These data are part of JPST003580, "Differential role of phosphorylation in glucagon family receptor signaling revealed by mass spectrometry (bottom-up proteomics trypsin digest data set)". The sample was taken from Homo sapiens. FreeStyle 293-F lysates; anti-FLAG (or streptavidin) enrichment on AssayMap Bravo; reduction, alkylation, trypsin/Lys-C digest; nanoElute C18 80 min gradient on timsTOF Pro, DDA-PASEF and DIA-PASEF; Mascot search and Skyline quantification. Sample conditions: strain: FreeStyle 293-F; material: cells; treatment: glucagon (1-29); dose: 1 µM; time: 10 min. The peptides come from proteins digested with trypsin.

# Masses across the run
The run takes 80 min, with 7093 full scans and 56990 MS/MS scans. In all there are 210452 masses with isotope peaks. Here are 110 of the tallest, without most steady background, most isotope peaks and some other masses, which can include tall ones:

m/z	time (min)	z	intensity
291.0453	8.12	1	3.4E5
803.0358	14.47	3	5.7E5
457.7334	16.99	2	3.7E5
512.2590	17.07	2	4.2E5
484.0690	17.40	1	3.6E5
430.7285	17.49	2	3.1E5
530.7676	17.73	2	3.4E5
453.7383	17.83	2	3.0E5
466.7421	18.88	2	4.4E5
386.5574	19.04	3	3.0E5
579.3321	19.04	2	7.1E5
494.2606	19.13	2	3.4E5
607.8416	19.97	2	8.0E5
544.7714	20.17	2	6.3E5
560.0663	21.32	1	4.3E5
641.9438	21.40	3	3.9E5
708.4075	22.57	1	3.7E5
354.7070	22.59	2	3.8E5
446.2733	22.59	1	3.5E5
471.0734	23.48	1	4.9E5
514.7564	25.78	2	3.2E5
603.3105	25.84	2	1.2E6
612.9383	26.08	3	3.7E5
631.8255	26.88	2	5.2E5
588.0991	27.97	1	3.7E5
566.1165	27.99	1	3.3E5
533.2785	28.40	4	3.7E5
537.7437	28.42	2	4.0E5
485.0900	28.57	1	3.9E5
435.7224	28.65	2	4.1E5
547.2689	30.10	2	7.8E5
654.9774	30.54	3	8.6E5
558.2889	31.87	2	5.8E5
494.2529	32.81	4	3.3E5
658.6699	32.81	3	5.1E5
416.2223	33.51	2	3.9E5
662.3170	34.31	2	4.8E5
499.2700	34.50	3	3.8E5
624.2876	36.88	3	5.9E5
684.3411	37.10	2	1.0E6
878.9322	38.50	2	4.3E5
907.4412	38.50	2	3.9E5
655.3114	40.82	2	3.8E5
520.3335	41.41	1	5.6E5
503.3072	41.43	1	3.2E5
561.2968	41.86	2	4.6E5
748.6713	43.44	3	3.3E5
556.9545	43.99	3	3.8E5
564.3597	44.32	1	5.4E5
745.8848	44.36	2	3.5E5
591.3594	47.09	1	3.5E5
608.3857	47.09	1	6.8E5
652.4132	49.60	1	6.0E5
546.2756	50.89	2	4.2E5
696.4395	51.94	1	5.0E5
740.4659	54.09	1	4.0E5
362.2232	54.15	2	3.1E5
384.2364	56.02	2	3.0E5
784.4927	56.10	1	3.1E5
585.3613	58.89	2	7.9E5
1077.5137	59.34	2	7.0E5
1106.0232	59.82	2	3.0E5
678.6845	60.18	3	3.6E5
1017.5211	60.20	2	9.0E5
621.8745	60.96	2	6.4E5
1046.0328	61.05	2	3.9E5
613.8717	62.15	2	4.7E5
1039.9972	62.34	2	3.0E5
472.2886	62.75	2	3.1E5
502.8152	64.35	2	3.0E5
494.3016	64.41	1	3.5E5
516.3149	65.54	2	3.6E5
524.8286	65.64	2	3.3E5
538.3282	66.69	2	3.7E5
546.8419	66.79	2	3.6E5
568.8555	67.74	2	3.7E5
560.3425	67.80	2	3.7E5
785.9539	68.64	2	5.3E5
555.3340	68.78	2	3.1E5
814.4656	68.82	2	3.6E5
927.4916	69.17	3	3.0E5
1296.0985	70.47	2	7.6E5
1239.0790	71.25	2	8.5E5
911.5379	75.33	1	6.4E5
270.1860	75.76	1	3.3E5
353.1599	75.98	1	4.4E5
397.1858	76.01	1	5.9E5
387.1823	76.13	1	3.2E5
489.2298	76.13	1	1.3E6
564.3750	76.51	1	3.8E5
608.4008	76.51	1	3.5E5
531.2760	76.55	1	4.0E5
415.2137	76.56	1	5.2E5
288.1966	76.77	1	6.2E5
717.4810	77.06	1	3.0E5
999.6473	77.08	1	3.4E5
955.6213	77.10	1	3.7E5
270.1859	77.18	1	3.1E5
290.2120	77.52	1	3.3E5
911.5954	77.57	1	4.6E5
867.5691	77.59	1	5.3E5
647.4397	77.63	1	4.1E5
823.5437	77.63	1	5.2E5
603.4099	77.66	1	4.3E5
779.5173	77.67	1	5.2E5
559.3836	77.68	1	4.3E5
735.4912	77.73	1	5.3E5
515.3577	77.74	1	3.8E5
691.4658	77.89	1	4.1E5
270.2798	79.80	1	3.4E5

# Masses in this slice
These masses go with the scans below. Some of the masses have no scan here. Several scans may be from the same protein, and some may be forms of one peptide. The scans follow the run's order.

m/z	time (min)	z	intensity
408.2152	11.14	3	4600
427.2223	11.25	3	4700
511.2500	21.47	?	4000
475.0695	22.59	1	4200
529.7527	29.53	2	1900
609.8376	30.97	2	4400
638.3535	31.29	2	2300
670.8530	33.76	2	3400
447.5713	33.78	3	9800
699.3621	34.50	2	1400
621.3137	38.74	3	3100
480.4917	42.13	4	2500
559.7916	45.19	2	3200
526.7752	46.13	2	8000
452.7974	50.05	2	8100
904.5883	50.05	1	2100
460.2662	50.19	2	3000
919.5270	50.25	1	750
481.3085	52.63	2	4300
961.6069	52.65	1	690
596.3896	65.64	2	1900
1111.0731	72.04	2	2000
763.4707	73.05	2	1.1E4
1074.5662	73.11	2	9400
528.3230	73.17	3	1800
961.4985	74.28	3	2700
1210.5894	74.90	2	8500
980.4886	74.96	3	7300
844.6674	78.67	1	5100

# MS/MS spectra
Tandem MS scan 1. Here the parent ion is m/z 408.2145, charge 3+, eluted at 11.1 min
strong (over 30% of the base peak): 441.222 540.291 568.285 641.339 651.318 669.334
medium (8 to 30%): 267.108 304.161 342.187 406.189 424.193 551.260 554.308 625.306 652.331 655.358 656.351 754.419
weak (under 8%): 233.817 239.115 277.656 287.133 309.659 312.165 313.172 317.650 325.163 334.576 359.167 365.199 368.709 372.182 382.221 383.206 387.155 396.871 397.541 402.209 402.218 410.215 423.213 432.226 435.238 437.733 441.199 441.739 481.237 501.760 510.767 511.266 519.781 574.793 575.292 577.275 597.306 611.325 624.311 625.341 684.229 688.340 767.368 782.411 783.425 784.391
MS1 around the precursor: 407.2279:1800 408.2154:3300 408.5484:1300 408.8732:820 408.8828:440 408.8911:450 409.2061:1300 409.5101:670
Peptide: GQRPETLHER
Probability: 0.99
Next best: nothing close
Source protein: Sigma intracellular receptor 2 (TMEM97, Q5BJF2)
Assigned peaks:
239.115  int. HE-CO
267.108  int. HE
277.656  y4²⁺
287.133  y2-NH3
304.161  y2
325.163  b3-NH3
342.187  b3
382.221  int. QRP
383.206  int. RPE
402.209  parent-H2O³⁺
423.213  y3-H2O
424.193  y3-NH3
432.226  y7-H2O²⁺
441.222  y3
510.767  y8-NH3²⁺
511.266  int. QRPE
540.291  a5
551.260  b5-NH3
554.308  y4
568.285  b5
574.793  y9-NH3²⁺
575.292  y9-NH3²⁺ 13C
641.339  a6
651.318  b6-H2O
655.358  y5
669.334  b6
754.419  a7
767.368  y6-NH3
782.411  b7
784.391  y6

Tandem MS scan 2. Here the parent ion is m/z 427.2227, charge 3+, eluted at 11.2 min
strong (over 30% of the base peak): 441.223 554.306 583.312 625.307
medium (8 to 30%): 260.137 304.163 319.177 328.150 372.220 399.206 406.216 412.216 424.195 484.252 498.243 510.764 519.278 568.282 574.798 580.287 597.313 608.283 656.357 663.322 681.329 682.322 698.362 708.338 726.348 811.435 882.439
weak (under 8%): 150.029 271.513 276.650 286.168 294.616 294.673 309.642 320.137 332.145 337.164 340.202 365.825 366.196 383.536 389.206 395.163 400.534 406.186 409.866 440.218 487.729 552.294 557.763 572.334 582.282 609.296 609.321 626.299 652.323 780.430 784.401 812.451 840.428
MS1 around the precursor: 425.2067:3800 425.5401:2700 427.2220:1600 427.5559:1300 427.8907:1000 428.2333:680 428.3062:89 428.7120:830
Against scan 1, the neutral mass is about 57.02 Da heavier. Shared peaks include that scan's y2, y3, y4 and y6. Shifted by that mass: scan 1's b3 to 399.206, b5 to 625.307, b6 to 726.348.
Peptide: [Carbamidomethyl]-GQRPETLHER
Probability: 0.85
Next best: nothing close
Source protein: Sigma intracellular receptor 2 (TMEM97, Q5BJF2)
Assigned peaks:
304.163  y2
319.177  y5-H2O²⁺
328.150  int. PET
389.206  y9³⁺
399.206  b3
424.195  y3-NH3
441.223  y3
484.252  int. RPET
510.764  y8-NH3²⁺
519.278  y8²⁺
554.306  y4
574.798  y9-NH3²⁺
583.312  y9²⁺
597.313  a5
608.283  b5-NH3
625.307  b5
698.362  a6
708.338  b6-H2O
726.348  b6
784.401  y6

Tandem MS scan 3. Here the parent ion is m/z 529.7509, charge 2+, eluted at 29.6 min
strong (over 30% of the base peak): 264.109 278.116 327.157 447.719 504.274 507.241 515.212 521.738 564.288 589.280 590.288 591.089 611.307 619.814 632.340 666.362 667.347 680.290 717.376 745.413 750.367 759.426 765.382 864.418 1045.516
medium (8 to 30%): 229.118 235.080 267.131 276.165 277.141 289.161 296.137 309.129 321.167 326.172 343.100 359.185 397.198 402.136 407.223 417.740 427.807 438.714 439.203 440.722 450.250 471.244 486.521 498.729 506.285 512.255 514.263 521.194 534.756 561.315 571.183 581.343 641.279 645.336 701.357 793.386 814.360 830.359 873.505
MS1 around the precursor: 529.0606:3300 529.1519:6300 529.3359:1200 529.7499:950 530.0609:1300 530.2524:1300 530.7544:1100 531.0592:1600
Peptide: H[Carbamidomethyl]NWGQGFR
Probability: 0.20
Next best: [Carbamidomethyl]-HNWGQGFR, probability 0.15
Source protein: Derlin-1 (DERL1, Q9BUN8), if the peptide is right
Assigned peaks (first sequence):
309.129  b2
564.288  y5
680.290  b5
750.367  y6
864.418  y7

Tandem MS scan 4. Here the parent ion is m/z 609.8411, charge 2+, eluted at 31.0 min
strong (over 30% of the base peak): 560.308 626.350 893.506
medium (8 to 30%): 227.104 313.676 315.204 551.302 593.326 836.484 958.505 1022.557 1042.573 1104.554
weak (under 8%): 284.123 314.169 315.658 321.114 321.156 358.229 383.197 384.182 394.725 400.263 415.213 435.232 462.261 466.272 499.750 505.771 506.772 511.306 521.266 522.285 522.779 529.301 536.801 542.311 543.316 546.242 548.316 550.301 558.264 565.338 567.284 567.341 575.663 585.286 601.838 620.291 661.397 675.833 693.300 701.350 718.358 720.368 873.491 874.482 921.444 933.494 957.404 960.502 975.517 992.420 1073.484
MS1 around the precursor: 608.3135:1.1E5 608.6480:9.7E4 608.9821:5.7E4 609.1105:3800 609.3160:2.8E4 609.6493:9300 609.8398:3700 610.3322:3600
Peptide: VPEGPIPPSTPK
Probability: 0.99
Next best: nothing close
Source protein: Beta-galactosidase (GLB1, P16278)
Assigned peaks:
227.104  int. PE
284.123  int. PEG
313.676  y6²⁺
383.197  b4
415.213  y4-NH3
529.301  y5
551.302  y11-H2O²⁺
560.308  y11²⁺
565.338  a6
593.326  b6
626.350  y6
836.484  y8
874.482  b9
893.506  y9
975.517  b10
1022.557  y10

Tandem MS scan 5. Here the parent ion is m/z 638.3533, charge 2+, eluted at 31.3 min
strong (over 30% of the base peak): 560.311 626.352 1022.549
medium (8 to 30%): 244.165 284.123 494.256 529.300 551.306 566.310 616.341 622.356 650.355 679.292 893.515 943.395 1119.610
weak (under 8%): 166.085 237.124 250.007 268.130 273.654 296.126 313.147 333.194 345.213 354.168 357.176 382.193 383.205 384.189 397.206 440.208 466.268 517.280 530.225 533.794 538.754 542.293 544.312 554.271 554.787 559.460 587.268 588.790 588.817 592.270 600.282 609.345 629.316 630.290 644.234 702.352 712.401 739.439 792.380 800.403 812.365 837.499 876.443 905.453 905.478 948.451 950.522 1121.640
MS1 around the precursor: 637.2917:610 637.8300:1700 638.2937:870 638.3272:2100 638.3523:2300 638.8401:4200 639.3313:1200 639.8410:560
Peptide: unknown

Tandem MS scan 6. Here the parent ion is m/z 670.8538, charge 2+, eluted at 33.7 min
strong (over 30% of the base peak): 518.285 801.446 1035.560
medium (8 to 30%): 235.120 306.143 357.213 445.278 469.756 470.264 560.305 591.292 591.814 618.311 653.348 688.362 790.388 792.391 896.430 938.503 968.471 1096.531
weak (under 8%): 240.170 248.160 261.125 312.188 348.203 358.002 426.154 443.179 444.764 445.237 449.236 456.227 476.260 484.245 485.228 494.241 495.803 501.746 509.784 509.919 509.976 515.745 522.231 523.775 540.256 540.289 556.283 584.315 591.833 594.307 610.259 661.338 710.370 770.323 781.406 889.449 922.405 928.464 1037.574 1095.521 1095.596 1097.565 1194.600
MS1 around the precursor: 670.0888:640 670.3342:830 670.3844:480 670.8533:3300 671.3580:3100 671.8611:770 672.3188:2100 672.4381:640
Peptide: SAFPHLQDAQVK
Probability: 0.99
Next best: nothing close
Source protein: Exportin-1 (XPO1, O14980)
Assigned peaks:
235.120  int. PH
306.143  b3
348.203  int. PHL
357.213  y3-NH3
445.278  y4
469.756  y8²⁺
476.260  int. PHLQ
518.285  y9²⁺
540.256  b5
560.305  y5
591.292  int. PHLQD
591.814  y10²⁺
653.348  b6
688.362  y6
781.406  b7
801.446  y7
896.430  b8
938.503  y8
1035.560  y9
1095.521  b10
1096.531  b10 13C
1194.600  b11

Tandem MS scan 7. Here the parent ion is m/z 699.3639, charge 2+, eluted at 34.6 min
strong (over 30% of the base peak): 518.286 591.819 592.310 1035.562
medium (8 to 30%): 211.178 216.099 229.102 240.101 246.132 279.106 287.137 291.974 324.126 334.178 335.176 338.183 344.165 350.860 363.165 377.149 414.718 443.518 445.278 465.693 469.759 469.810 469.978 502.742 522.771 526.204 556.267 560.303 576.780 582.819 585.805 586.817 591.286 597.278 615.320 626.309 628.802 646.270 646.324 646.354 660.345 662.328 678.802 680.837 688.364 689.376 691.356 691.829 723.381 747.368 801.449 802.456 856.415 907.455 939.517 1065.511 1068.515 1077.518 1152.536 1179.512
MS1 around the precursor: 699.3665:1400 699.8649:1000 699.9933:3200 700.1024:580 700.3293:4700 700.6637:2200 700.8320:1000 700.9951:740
Relative to scan 6, the neutral mass is about 57.02 Da heavier. Recurring here: that scan's y4, y5, y6, y7, y8²⁺, y9, y9²⁺ and y10²⁺. Moved by the same mass: scan 6's b3 to 363.165, b5 to 597.278, b10 to 1152.536.
Peptide: [Carbamidomethyl]-SAFPHLQDAQVK
Probability: 0.70
Next best: nothing close
Source protein: Exportin-1 (XPO1, O14980), if the peptide is right
Assigned peaks:
216.099  b2
335.176  a3
363.165  b3
445.278  y4
469.759  y8²⁺
518.286  y9²⁺
560.303  y5
576.780  b10²⁺
582.819  y10-H2O²⁺
591.286  int. PHLQD
591.819  y10²⁺
597.278  b5
626.309  b11²⁺
662.328  int. PHLQDA
688.364  y6
801.449  y7
1035.562  y9
1152.536  b10

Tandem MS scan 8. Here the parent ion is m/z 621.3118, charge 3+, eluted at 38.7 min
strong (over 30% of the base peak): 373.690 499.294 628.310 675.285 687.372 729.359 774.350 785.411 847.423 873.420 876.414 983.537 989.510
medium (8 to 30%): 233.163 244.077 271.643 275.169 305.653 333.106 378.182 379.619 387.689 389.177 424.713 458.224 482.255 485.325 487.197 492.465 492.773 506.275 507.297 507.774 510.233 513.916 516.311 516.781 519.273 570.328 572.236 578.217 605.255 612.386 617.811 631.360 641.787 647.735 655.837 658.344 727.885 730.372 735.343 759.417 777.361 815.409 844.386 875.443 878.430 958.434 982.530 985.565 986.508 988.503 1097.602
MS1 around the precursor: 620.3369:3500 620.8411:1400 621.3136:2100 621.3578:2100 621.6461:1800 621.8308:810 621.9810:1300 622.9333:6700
Peptide: HHLGDDVVLFTTDGAHK
Probability: 0.90
Next best: nothing close
Source protein: Beta-galactosidase (GLB1, P16278)
Assigned peaks:
305.653  y6-H2O²⁺
510.233  y5-NH3
617.811  b11²⁺
628.310  y6
675.285  b6
729.359  y7
774.350  b7
785.411  y15-H2O²⁺
873.420  b8
876.414  y8
986.508  b9
989.510  y9

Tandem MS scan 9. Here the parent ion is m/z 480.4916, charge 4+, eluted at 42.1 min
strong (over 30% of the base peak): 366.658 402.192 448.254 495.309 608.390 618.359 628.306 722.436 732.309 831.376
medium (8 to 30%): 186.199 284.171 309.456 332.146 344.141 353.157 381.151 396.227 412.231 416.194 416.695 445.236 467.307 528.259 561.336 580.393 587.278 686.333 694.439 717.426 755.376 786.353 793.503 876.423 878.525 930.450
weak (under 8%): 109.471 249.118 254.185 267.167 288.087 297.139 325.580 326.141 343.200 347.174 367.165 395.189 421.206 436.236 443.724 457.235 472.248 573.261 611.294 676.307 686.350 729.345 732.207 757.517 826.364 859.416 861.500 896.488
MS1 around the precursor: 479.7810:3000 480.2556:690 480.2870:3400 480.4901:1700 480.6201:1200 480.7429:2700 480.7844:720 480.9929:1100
Against scan 8, this peptide measures about 57.02 Da heavier. Shared peaks include that scan's y6, y7 and y8. Shifted by that mass: scan 8's b6 to 732.309, b7 to 831.376, b8 to 930.450.
Peptide: [Carbamidomethyl]-HHLGDDVVLFTTDGAHK
Probability: 0.60
Next best: HH[Carbamidomethyl]LGDDVVLFTTDGAHK, probability 0.05; H[Carbamidomethyl]HLGDDVVLFTTDGAHK, probability 0.05
Source protein: Beta-galactosidase (GLB1, P16278), if the peptide is right
Assigned peaks (first sequence):
284.171  y2
332.146  b2
366.658  b6²⁺
381.151  int. DGAH
412.231  y4
416.194  b7²⁺
445.236  b3
628.306  y6
729.345  y7
732.309  b6
831.376  b7
876.423  y8
930.450  b8

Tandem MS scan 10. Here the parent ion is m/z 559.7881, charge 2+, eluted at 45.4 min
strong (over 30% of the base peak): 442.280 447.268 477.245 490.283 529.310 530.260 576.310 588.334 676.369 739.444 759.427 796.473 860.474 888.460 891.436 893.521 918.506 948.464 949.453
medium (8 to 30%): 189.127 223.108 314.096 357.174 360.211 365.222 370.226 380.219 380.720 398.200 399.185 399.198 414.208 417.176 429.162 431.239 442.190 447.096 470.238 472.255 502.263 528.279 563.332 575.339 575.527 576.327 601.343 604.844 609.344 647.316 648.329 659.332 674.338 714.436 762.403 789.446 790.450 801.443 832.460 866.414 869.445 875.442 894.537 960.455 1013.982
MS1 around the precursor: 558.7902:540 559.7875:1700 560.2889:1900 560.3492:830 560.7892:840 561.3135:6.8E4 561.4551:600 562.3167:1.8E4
Peptide: [Carbamidomethyl]-LGEWVGLC[Carbamidomethyl]K
Probability: 0.80
Next best: nothing close
Source protein: Small ribosomal subunit protein eS12 (RPS12, P25398), if the peptide is right
Assigned peaks:
357.174  b3
477.245  y4
576.310  y5
762.403  y6
891.436  y7
948.464  y8

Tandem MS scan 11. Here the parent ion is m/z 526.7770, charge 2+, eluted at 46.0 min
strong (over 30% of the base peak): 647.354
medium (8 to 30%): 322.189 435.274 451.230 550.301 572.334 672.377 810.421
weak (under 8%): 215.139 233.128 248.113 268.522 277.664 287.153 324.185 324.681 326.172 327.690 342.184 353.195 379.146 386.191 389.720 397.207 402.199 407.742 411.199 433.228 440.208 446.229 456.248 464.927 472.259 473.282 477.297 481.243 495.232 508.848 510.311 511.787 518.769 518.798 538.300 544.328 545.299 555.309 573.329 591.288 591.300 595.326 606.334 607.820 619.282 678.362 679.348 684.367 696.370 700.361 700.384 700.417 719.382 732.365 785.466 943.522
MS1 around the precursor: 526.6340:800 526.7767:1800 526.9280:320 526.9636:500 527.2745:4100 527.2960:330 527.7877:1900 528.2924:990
Peptide: ELYPVEFR
Probability: 0.99
Next best: nothing close
Source protein: Sigma intracellular receptor 2 (TMEM97, Q5BJF2)
Assigned peaks:
215.139  a2
322.189  y2
324.185  y5²⁺
326.172  int. PVE
451.230  y3
550.301  y4
647.354  y5
810.421  y6

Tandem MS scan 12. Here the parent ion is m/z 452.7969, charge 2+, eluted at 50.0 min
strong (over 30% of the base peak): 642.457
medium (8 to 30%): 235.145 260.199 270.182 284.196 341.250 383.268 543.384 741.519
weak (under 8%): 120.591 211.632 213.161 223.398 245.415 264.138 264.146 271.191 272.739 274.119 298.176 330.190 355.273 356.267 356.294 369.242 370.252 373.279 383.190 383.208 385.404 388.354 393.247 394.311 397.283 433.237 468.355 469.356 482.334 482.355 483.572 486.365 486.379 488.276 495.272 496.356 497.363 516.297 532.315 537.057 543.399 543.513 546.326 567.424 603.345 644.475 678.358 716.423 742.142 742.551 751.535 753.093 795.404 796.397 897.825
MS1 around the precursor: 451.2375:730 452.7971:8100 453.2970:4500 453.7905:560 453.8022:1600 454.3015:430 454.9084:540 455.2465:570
Peptide: YVVGLIIK
Probability: 0.99
Next best: nothing close
Source protein: Exportin-1 (XPO1, O14980)
Assigned peaks:
235.145  a2
260.199  y2
270.182  int. VGL
284.196  int. GLI
373.279  y3
383.268  int. VGLI
397.283  int. GLII
468.355  y4-H2O
486.365  y4
532.315  b5
543.384  y5
642.457  y6
741.519  y7

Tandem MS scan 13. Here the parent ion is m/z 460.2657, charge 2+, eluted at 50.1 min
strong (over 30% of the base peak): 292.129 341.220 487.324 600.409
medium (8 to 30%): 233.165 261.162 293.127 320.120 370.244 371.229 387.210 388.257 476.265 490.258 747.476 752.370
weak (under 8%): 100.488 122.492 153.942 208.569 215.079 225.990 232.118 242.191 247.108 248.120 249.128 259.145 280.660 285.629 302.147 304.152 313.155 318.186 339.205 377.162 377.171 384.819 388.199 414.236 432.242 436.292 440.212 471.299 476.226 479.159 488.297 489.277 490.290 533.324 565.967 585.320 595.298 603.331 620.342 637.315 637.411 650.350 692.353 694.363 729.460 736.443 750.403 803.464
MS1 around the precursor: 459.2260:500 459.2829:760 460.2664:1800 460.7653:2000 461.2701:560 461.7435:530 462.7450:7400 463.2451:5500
Peptide: [Carbamidomethyl]-DFLVQIK
Probability: 0.85
Next best: nothing close
Source protein: Exportin-1 (XPO1, O14980)
Assigned peaks:
233.165  int. FL-CO
261.162  int. FL
292.129  a2
320.120  b2
341.220  int. LVQ
370.244  y3-H2O
371.229  y3-NH3
388.257  y3
487.324  y4
600.409  y5
747.476  y6

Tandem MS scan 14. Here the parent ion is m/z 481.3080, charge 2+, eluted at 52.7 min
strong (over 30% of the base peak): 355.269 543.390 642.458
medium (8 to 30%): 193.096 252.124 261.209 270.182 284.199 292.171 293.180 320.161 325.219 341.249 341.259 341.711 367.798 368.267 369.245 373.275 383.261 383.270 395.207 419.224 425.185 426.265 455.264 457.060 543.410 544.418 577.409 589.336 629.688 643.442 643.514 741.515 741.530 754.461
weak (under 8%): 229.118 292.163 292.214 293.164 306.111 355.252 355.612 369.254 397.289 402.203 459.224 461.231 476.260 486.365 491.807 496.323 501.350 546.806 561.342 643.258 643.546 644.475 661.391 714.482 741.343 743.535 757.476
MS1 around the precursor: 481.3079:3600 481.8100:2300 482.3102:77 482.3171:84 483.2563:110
Compared with scan 12, the neutral mass is about 57.02 Da heavier. Recurring here: that scan's y3, y4, y5, y6 and y7. Shifted by that mass: that scan's b5 to 589.336.
Peptide: [Carbamidomethyl]-YVVGLIIK
Probability: 0.85
Next best: nothing close
Source protein: Exportin-1 (XPO1, O14980)
Assigned peaks:
193.096  a1
270.182  int. VGL
284.199  int. GLI
292.163  a2
320.161  b2
355.269  y3-H2O
373.275  y3
419.224  b3
486.365  y4
543.390  y5
561.342  a5
589.336  b5
642.458  y6
741.530  y7

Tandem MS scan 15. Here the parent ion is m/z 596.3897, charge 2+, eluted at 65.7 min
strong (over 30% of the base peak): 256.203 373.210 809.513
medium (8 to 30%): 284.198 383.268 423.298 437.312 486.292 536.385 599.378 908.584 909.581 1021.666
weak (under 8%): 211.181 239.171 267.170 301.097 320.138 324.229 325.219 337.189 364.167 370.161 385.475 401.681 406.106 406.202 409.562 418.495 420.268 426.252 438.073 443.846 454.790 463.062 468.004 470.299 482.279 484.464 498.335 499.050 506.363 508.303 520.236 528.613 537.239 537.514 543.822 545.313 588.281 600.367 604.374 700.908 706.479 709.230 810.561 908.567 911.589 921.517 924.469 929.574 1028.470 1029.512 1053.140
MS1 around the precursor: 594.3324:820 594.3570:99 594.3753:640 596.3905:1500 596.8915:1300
Peptide: [Carbamidomethyl]-LLVPILLPEK
Probability: 0.85
Next best: nothing close
Source protein: Mannose-P-dolichol utilization defect 1 protein (MPDU1, O75352)
Assigned peaks:
256.203  a2
284.198  b2
324.229  int. PIL
373.210  y3
383.268  b3
423.298  int. LVPI
437.312  int. PILL
454.790  y8²⁺
486.292  y4
599.378  y5
706.479  b6
809.513  y7
908.584  y8
1021.666  y9

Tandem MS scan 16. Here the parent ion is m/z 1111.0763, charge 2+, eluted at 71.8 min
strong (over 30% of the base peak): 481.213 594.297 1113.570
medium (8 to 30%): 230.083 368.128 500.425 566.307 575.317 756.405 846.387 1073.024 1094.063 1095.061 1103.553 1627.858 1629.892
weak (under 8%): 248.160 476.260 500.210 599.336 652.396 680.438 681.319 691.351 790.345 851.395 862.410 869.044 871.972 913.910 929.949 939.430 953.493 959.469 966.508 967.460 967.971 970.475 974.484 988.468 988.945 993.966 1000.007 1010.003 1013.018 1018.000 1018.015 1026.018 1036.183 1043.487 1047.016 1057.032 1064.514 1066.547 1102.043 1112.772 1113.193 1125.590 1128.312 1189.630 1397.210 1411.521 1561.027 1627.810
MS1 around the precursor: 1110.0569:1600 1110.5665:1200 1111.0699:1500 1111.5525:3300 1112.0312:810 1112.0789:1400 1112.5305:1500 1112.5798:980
Peptide: [Carbamidomethyl]-YM[Oxidation]LLPNQVWDSIIQQATK
Probability: 0.40
Next best: nothing close
Source protein: Exportin-1 (XPO1, O14980), if the peptide is right
Assigned peaks:
248.160  y2
368.128  b2
481.213  b3
566.307  a4
575.317  y5
594.297  b4
691.351  b5
1189.630  y10
1627.858  y14

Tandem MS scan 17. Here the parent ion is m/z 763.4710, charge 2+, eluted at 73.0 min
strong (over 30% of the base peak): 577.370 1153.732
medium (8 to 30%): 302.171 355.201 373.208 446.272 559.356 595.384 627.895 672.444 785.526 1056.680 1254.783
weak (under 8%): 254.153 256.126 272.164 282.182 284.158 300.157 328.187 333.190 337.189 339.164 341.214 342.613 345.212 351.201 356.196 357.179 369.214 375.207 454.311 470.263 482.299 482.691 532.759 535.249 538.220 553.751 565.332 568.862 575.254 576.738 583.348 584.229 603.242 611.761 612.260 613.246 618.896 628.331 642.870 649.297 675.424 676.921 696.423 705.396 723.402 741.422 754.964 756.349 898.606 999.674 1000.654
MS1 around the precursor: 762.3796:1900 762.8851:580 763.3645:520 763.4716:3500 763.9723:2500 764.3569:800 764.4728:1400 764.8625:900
Peptide: ASITPGTILIILTGR
Probability: 0.99
Next best: nothing close
Source protein: Large ribosomal subunit protein eL6 (RPL6, Q02878)
Assigned peaks:
254.153  b3-H2O
272.164  b3
302.171  int. SIT
333.190  y3
345.212  a4
355.201  b4-H2O
357.179  int. TPGT
369.214  int. ITPG
373.208  b4
446.272  y4
470.263  b5
482.299  int. PGTIL
559.356  y5
568.862  y11-NH3²⁺
577.370  y11²⁺
595.384  int. PGTILI
618.896  y12-H2O²⁺
627.895  y12²⁺
628.331  b7
672.444  y6
675.424  y13-H2O²⁺
723.402  b8-H2O
741.422  b8
754.964  parent-NH3²⁺
785.526  y7
898.606  y8
1056.680  y10
1153.732  y11
1254.783  y12

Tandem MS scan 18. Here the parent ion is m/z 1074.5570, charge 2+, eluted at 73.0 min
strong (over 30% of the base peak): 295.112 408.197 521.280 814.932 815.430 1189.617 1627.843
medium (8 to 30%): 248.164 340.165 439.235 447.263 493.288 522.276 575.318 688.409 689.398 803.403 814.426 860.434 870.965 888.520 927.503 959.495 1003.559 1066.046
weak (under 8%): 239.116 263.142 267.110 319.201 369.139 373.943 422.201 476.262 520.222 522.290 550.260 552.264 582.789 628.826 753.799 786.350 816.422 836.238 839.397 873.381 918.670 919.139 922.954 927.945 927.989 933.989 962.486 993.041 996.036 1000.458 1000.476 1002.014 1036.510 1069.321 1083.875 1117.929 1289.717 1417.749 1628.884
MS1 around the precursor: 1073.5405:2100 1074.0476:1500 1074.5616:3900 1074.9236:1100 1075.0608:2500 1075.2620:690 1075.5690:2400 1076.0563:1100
Peptide: YMLLPNQVWDSIIQQATK
Probability: 0.99
Next best: nothing close
Source protein: Exportin-1 (XPO1, O14980)
Assigned peaks:
248.164  y2
295.112  b2
319.201  y3
340.165  int. PNQ
408.197  b3
439.235  int. PNQV
447.263  y4
493.288  a4
521.280  b4
575.318  y5
688.409  y6
814.426  y14²⁺
814.932  y14²⁺ 13C
815.430  y14²⁺ 13C2
860.434  b7
870.965  y15²⁺
888.520  y8
927.503  y16²⁺
959.495  b8
993.041  y17²⁺
1003.559  y9
1066.046  parent-NH3²⁺
1189.617  y10
1627.843  y14

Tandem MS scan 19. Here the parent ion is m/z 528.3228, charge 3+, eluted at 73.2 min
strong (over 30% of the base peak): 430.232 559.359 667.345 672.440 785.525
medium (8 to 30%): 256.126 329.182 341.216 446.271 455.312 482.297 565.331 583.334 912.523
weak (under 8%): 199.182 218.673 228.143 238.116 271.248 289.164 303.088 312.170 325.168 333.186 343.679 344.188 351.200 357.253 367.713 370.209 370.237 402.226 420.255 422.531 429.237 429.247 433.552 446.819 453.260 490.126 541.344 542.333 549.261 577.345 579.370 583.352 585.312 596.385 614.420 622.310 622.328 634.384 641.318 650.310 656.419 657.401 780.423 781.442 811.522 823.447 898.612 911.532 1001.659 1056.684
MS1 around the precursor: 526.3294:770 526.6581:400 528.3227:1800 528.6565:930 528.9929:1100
Compared with scan 17, this peptide measures about 57.02 Da heavier. Shared peaks include that scan's y3, y4, y5, y6, y7, y8 and y10. Moved by the same mass: scan 17's b3 to 329.182, b4 to 430.232.
Peptide: [Carbamidomethyl]-ASITPGTILIILTGR
Probability: 0.70
Next best: nothing close
Source protein: Large ribosomal subunit protein eL6 (RPL6, Q02878), if the peptide is right
Assigned peaks:
329.182  b3
333.186  y3
429.247  y4-NH3
430.232  b4
446.271  y4
482.297  int. PGTIL
541.344  y5-H2O
542.333  y5-NH3
559.359  y5
667.345  b7-H2O
672.440  y6
780.423  b8-H2O
785.525  y7
898.612  y8
911.532  b9
1056.684  y10

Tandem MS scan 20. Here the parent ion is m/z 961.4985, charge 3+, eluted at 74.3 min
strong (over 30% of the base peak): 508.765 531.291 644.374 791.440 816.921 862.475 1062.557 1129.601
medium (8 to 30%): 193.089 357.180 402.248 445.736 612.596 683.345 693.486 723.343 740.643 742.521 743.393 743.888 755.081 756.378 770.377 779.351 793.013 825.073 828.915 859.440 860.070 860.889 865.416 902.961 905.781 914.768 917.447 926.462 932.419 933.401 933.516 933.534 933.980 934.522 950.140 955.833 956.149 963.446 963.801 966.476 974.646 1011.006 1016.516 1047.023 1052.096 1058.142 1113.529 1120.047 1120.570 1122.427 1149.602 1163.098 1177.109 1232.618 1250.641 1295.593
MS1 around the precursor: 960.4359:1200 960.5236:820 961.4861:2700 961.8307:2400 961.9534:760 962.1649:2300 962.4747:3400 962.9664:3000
Peptide: DRVGVQDFVLLENFTSEAAFIENLR
Probability: 0.99
Next best: nothing close
Source protein: Unconventional myosin-Ic (MYO1C, O00159)
Assigned peaks:
402.248  y3
508.765  b9²⁺
531.291  y4
644.374  y5
743.393  b13²⁺
756.378  y13²⁺
770.377  b7
791.440  y6
816.921  b14²⁺
862.475  y7
917.447  b8
933.516  y8
933.980  y16²⁺
955.833  parent-NH3³⁺
966.476  b17-H2O²⁺
1011.006  b18²⁺
1016.516  b9
1062.557  y9
1120.047  b20²⁺
1129.601  b10
1149.602  y10
1232.618  y11-H2O
1250.641  y11

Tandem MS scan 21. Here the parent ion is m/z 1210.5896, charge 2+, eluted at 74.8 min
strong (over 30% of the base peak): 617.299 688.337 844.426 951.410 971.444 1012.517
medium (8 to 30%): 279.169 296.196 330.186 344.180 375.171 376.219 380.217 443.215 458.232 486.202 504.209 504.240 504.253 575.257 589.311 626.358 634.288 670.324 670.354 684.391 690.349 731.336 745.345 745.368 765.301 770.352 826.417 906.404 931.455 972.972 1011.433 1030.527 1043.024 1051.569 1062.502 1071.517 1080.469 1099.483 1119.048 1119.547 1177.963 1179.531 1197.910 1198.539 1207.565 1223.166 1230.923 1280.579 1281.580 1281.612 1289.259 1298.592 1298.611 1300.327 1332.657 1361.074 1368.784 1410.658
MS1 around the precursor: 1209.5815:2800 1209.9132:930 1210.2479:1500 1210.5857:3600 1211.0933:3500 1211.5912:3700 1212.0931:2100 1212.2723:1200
Peptide: C[Carbamidomethyl]LTEIAGVSVSQYEEQFVTLF
Probability: 0.99
Next best: nothing close
Source protein: Exportin-1 (XPO1, O14980)
Assigned peaks:
279.169  y2
344.180  int. LTE
375.171  b3
380.217  y3
486.202  b4-H2O
504.209  b4
617.299  b5
626.358  y5
670.324  b6-H2O
688.337  b6
745.345  b7
826.417  b8-H2O
844.426  b8
931.455  b9
1012.517  y8
1030.527  b10

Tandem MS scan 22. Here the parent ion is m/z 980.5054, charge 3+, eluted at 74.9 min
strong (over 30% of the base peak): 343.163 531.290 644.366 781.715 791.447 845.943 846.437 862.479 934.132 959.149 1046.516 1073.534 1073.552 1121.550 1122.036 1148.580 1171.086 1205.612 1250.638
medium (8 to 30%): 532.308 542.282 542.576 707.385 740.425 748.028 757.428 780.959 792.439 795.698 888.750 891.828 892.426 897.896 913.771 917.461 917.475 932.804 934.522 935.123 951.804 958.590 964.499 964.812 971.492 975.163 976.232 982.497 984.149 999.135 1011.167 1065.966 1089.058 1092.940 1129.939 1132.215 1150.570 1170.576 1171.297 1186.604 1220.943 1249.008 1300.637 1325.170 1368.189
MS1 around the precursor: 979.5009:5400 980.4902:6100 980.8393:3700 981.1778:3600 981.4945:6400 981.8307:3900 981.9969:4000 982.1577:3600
Peptide: no peptide assigned

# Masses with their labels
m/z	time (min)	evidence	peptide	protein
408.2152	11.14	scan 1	GQRPETLHER	TMEM97
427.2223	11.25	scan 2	[Carbamidomethyl]-GQRPETLHER	TMEM97
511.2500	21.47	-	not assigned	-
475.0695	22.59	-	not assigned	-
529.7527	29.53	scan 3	H[Carbamidomethyl]NWGQGFR (only a guess)	DERL1, if the peptide is right
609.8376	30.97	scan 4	VPEGPIPPSTPK	GLB1
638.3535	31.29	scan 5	not assigned	-
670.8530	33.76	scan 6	SAFPHLQDAQVK	XPO1
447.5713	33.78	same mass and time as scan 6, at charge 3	SAFPHLQDAQVK	XPO1
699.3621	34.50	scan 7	[Carbamidomethyl]-SAFPHLQDAQVK (uncertain)	XPO1, if the peptide is right
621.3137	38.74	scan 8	HHLGDDVVLFTTDGAHK	GLB1
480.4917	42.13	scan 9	[Carbamidomethyl]-HHLGDDVVLFTTDGAHK (uncertain)	GLB1, if the peptide is right
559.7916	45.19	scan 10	[Carbamidomethyl]-LGEWVGLC[Carbamidomethyl]K (uncertain)	RPS12, if the peptide is right
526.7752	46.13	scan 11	ELYPVEFR	TMEM97
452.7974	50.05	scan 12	YVVGLIIK	XPO1
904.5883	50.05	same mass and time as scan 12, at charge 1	YVVGLIIK	XPO1
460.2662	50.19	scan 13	[Carbamidomethyl]-DFLVQIK	XPO1
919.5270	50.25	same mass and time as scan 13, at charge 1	[Carbamidomethyl]-DFLVQIK	XPO1
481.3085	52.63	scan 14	[Carbamidomethyl]-YVVGLIIK	XPO1
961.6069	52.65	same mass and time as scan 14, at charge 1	[Carbamidomethyl]-YVVGLIIK	XPO1
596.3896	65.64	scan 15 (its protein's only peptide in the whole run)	[Carbamidomethyl]-LLVPILLPEK	MPDU1 (rests on one peptide)
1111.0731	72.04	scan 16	[Carbamidomethyl]-YM[Oxidation]LLPNQVWDSIIQQATK (only a guess)	XPO1, if the peptide is right
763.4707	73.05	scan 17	ASITPGTILIILTGR	RPL6
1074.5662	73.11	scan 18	YMLLPNQVWDSIIQQATK	XPO1
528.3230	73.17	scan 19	[Carbamidomethyl]-ASITPGTILIILTGR (uncertain)	RPL6, if the peptide is right
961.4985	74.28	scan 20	DRVGVQDFVLLENFTSEAAFIENLR	MYO1C
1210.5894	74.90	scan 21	C[Carbamidomethyl]LTEIAGVSVSQYEEQFVTLF	XPO1
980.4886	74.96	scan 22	not assigned	-
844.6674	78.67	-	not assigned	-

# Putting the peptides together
- Scans 1, 2 and 11: 2 peptides of Sigma intracellular receptor 2 (TMEM97, Q5BJF2). These scans cover residues 37-44 and 131-140 of its 176 residues.
- Scans 4 and 8: 2 peptides of Beta-galactosidase (GLB1, P16278). These scans cover residues 209-225 and 360-371 of its 677 residues. Scan 9 may belong here too.
- Scans 6, 12, 13, 14, 18 and 21: 5 peptides of Exportin-1 (XPO1, O14980). These scans cover residues 105-112, 267-287, 657-674, 984-995 and 1017-1023 of its 1071 residues. Scans 7 and 16 may belong here too.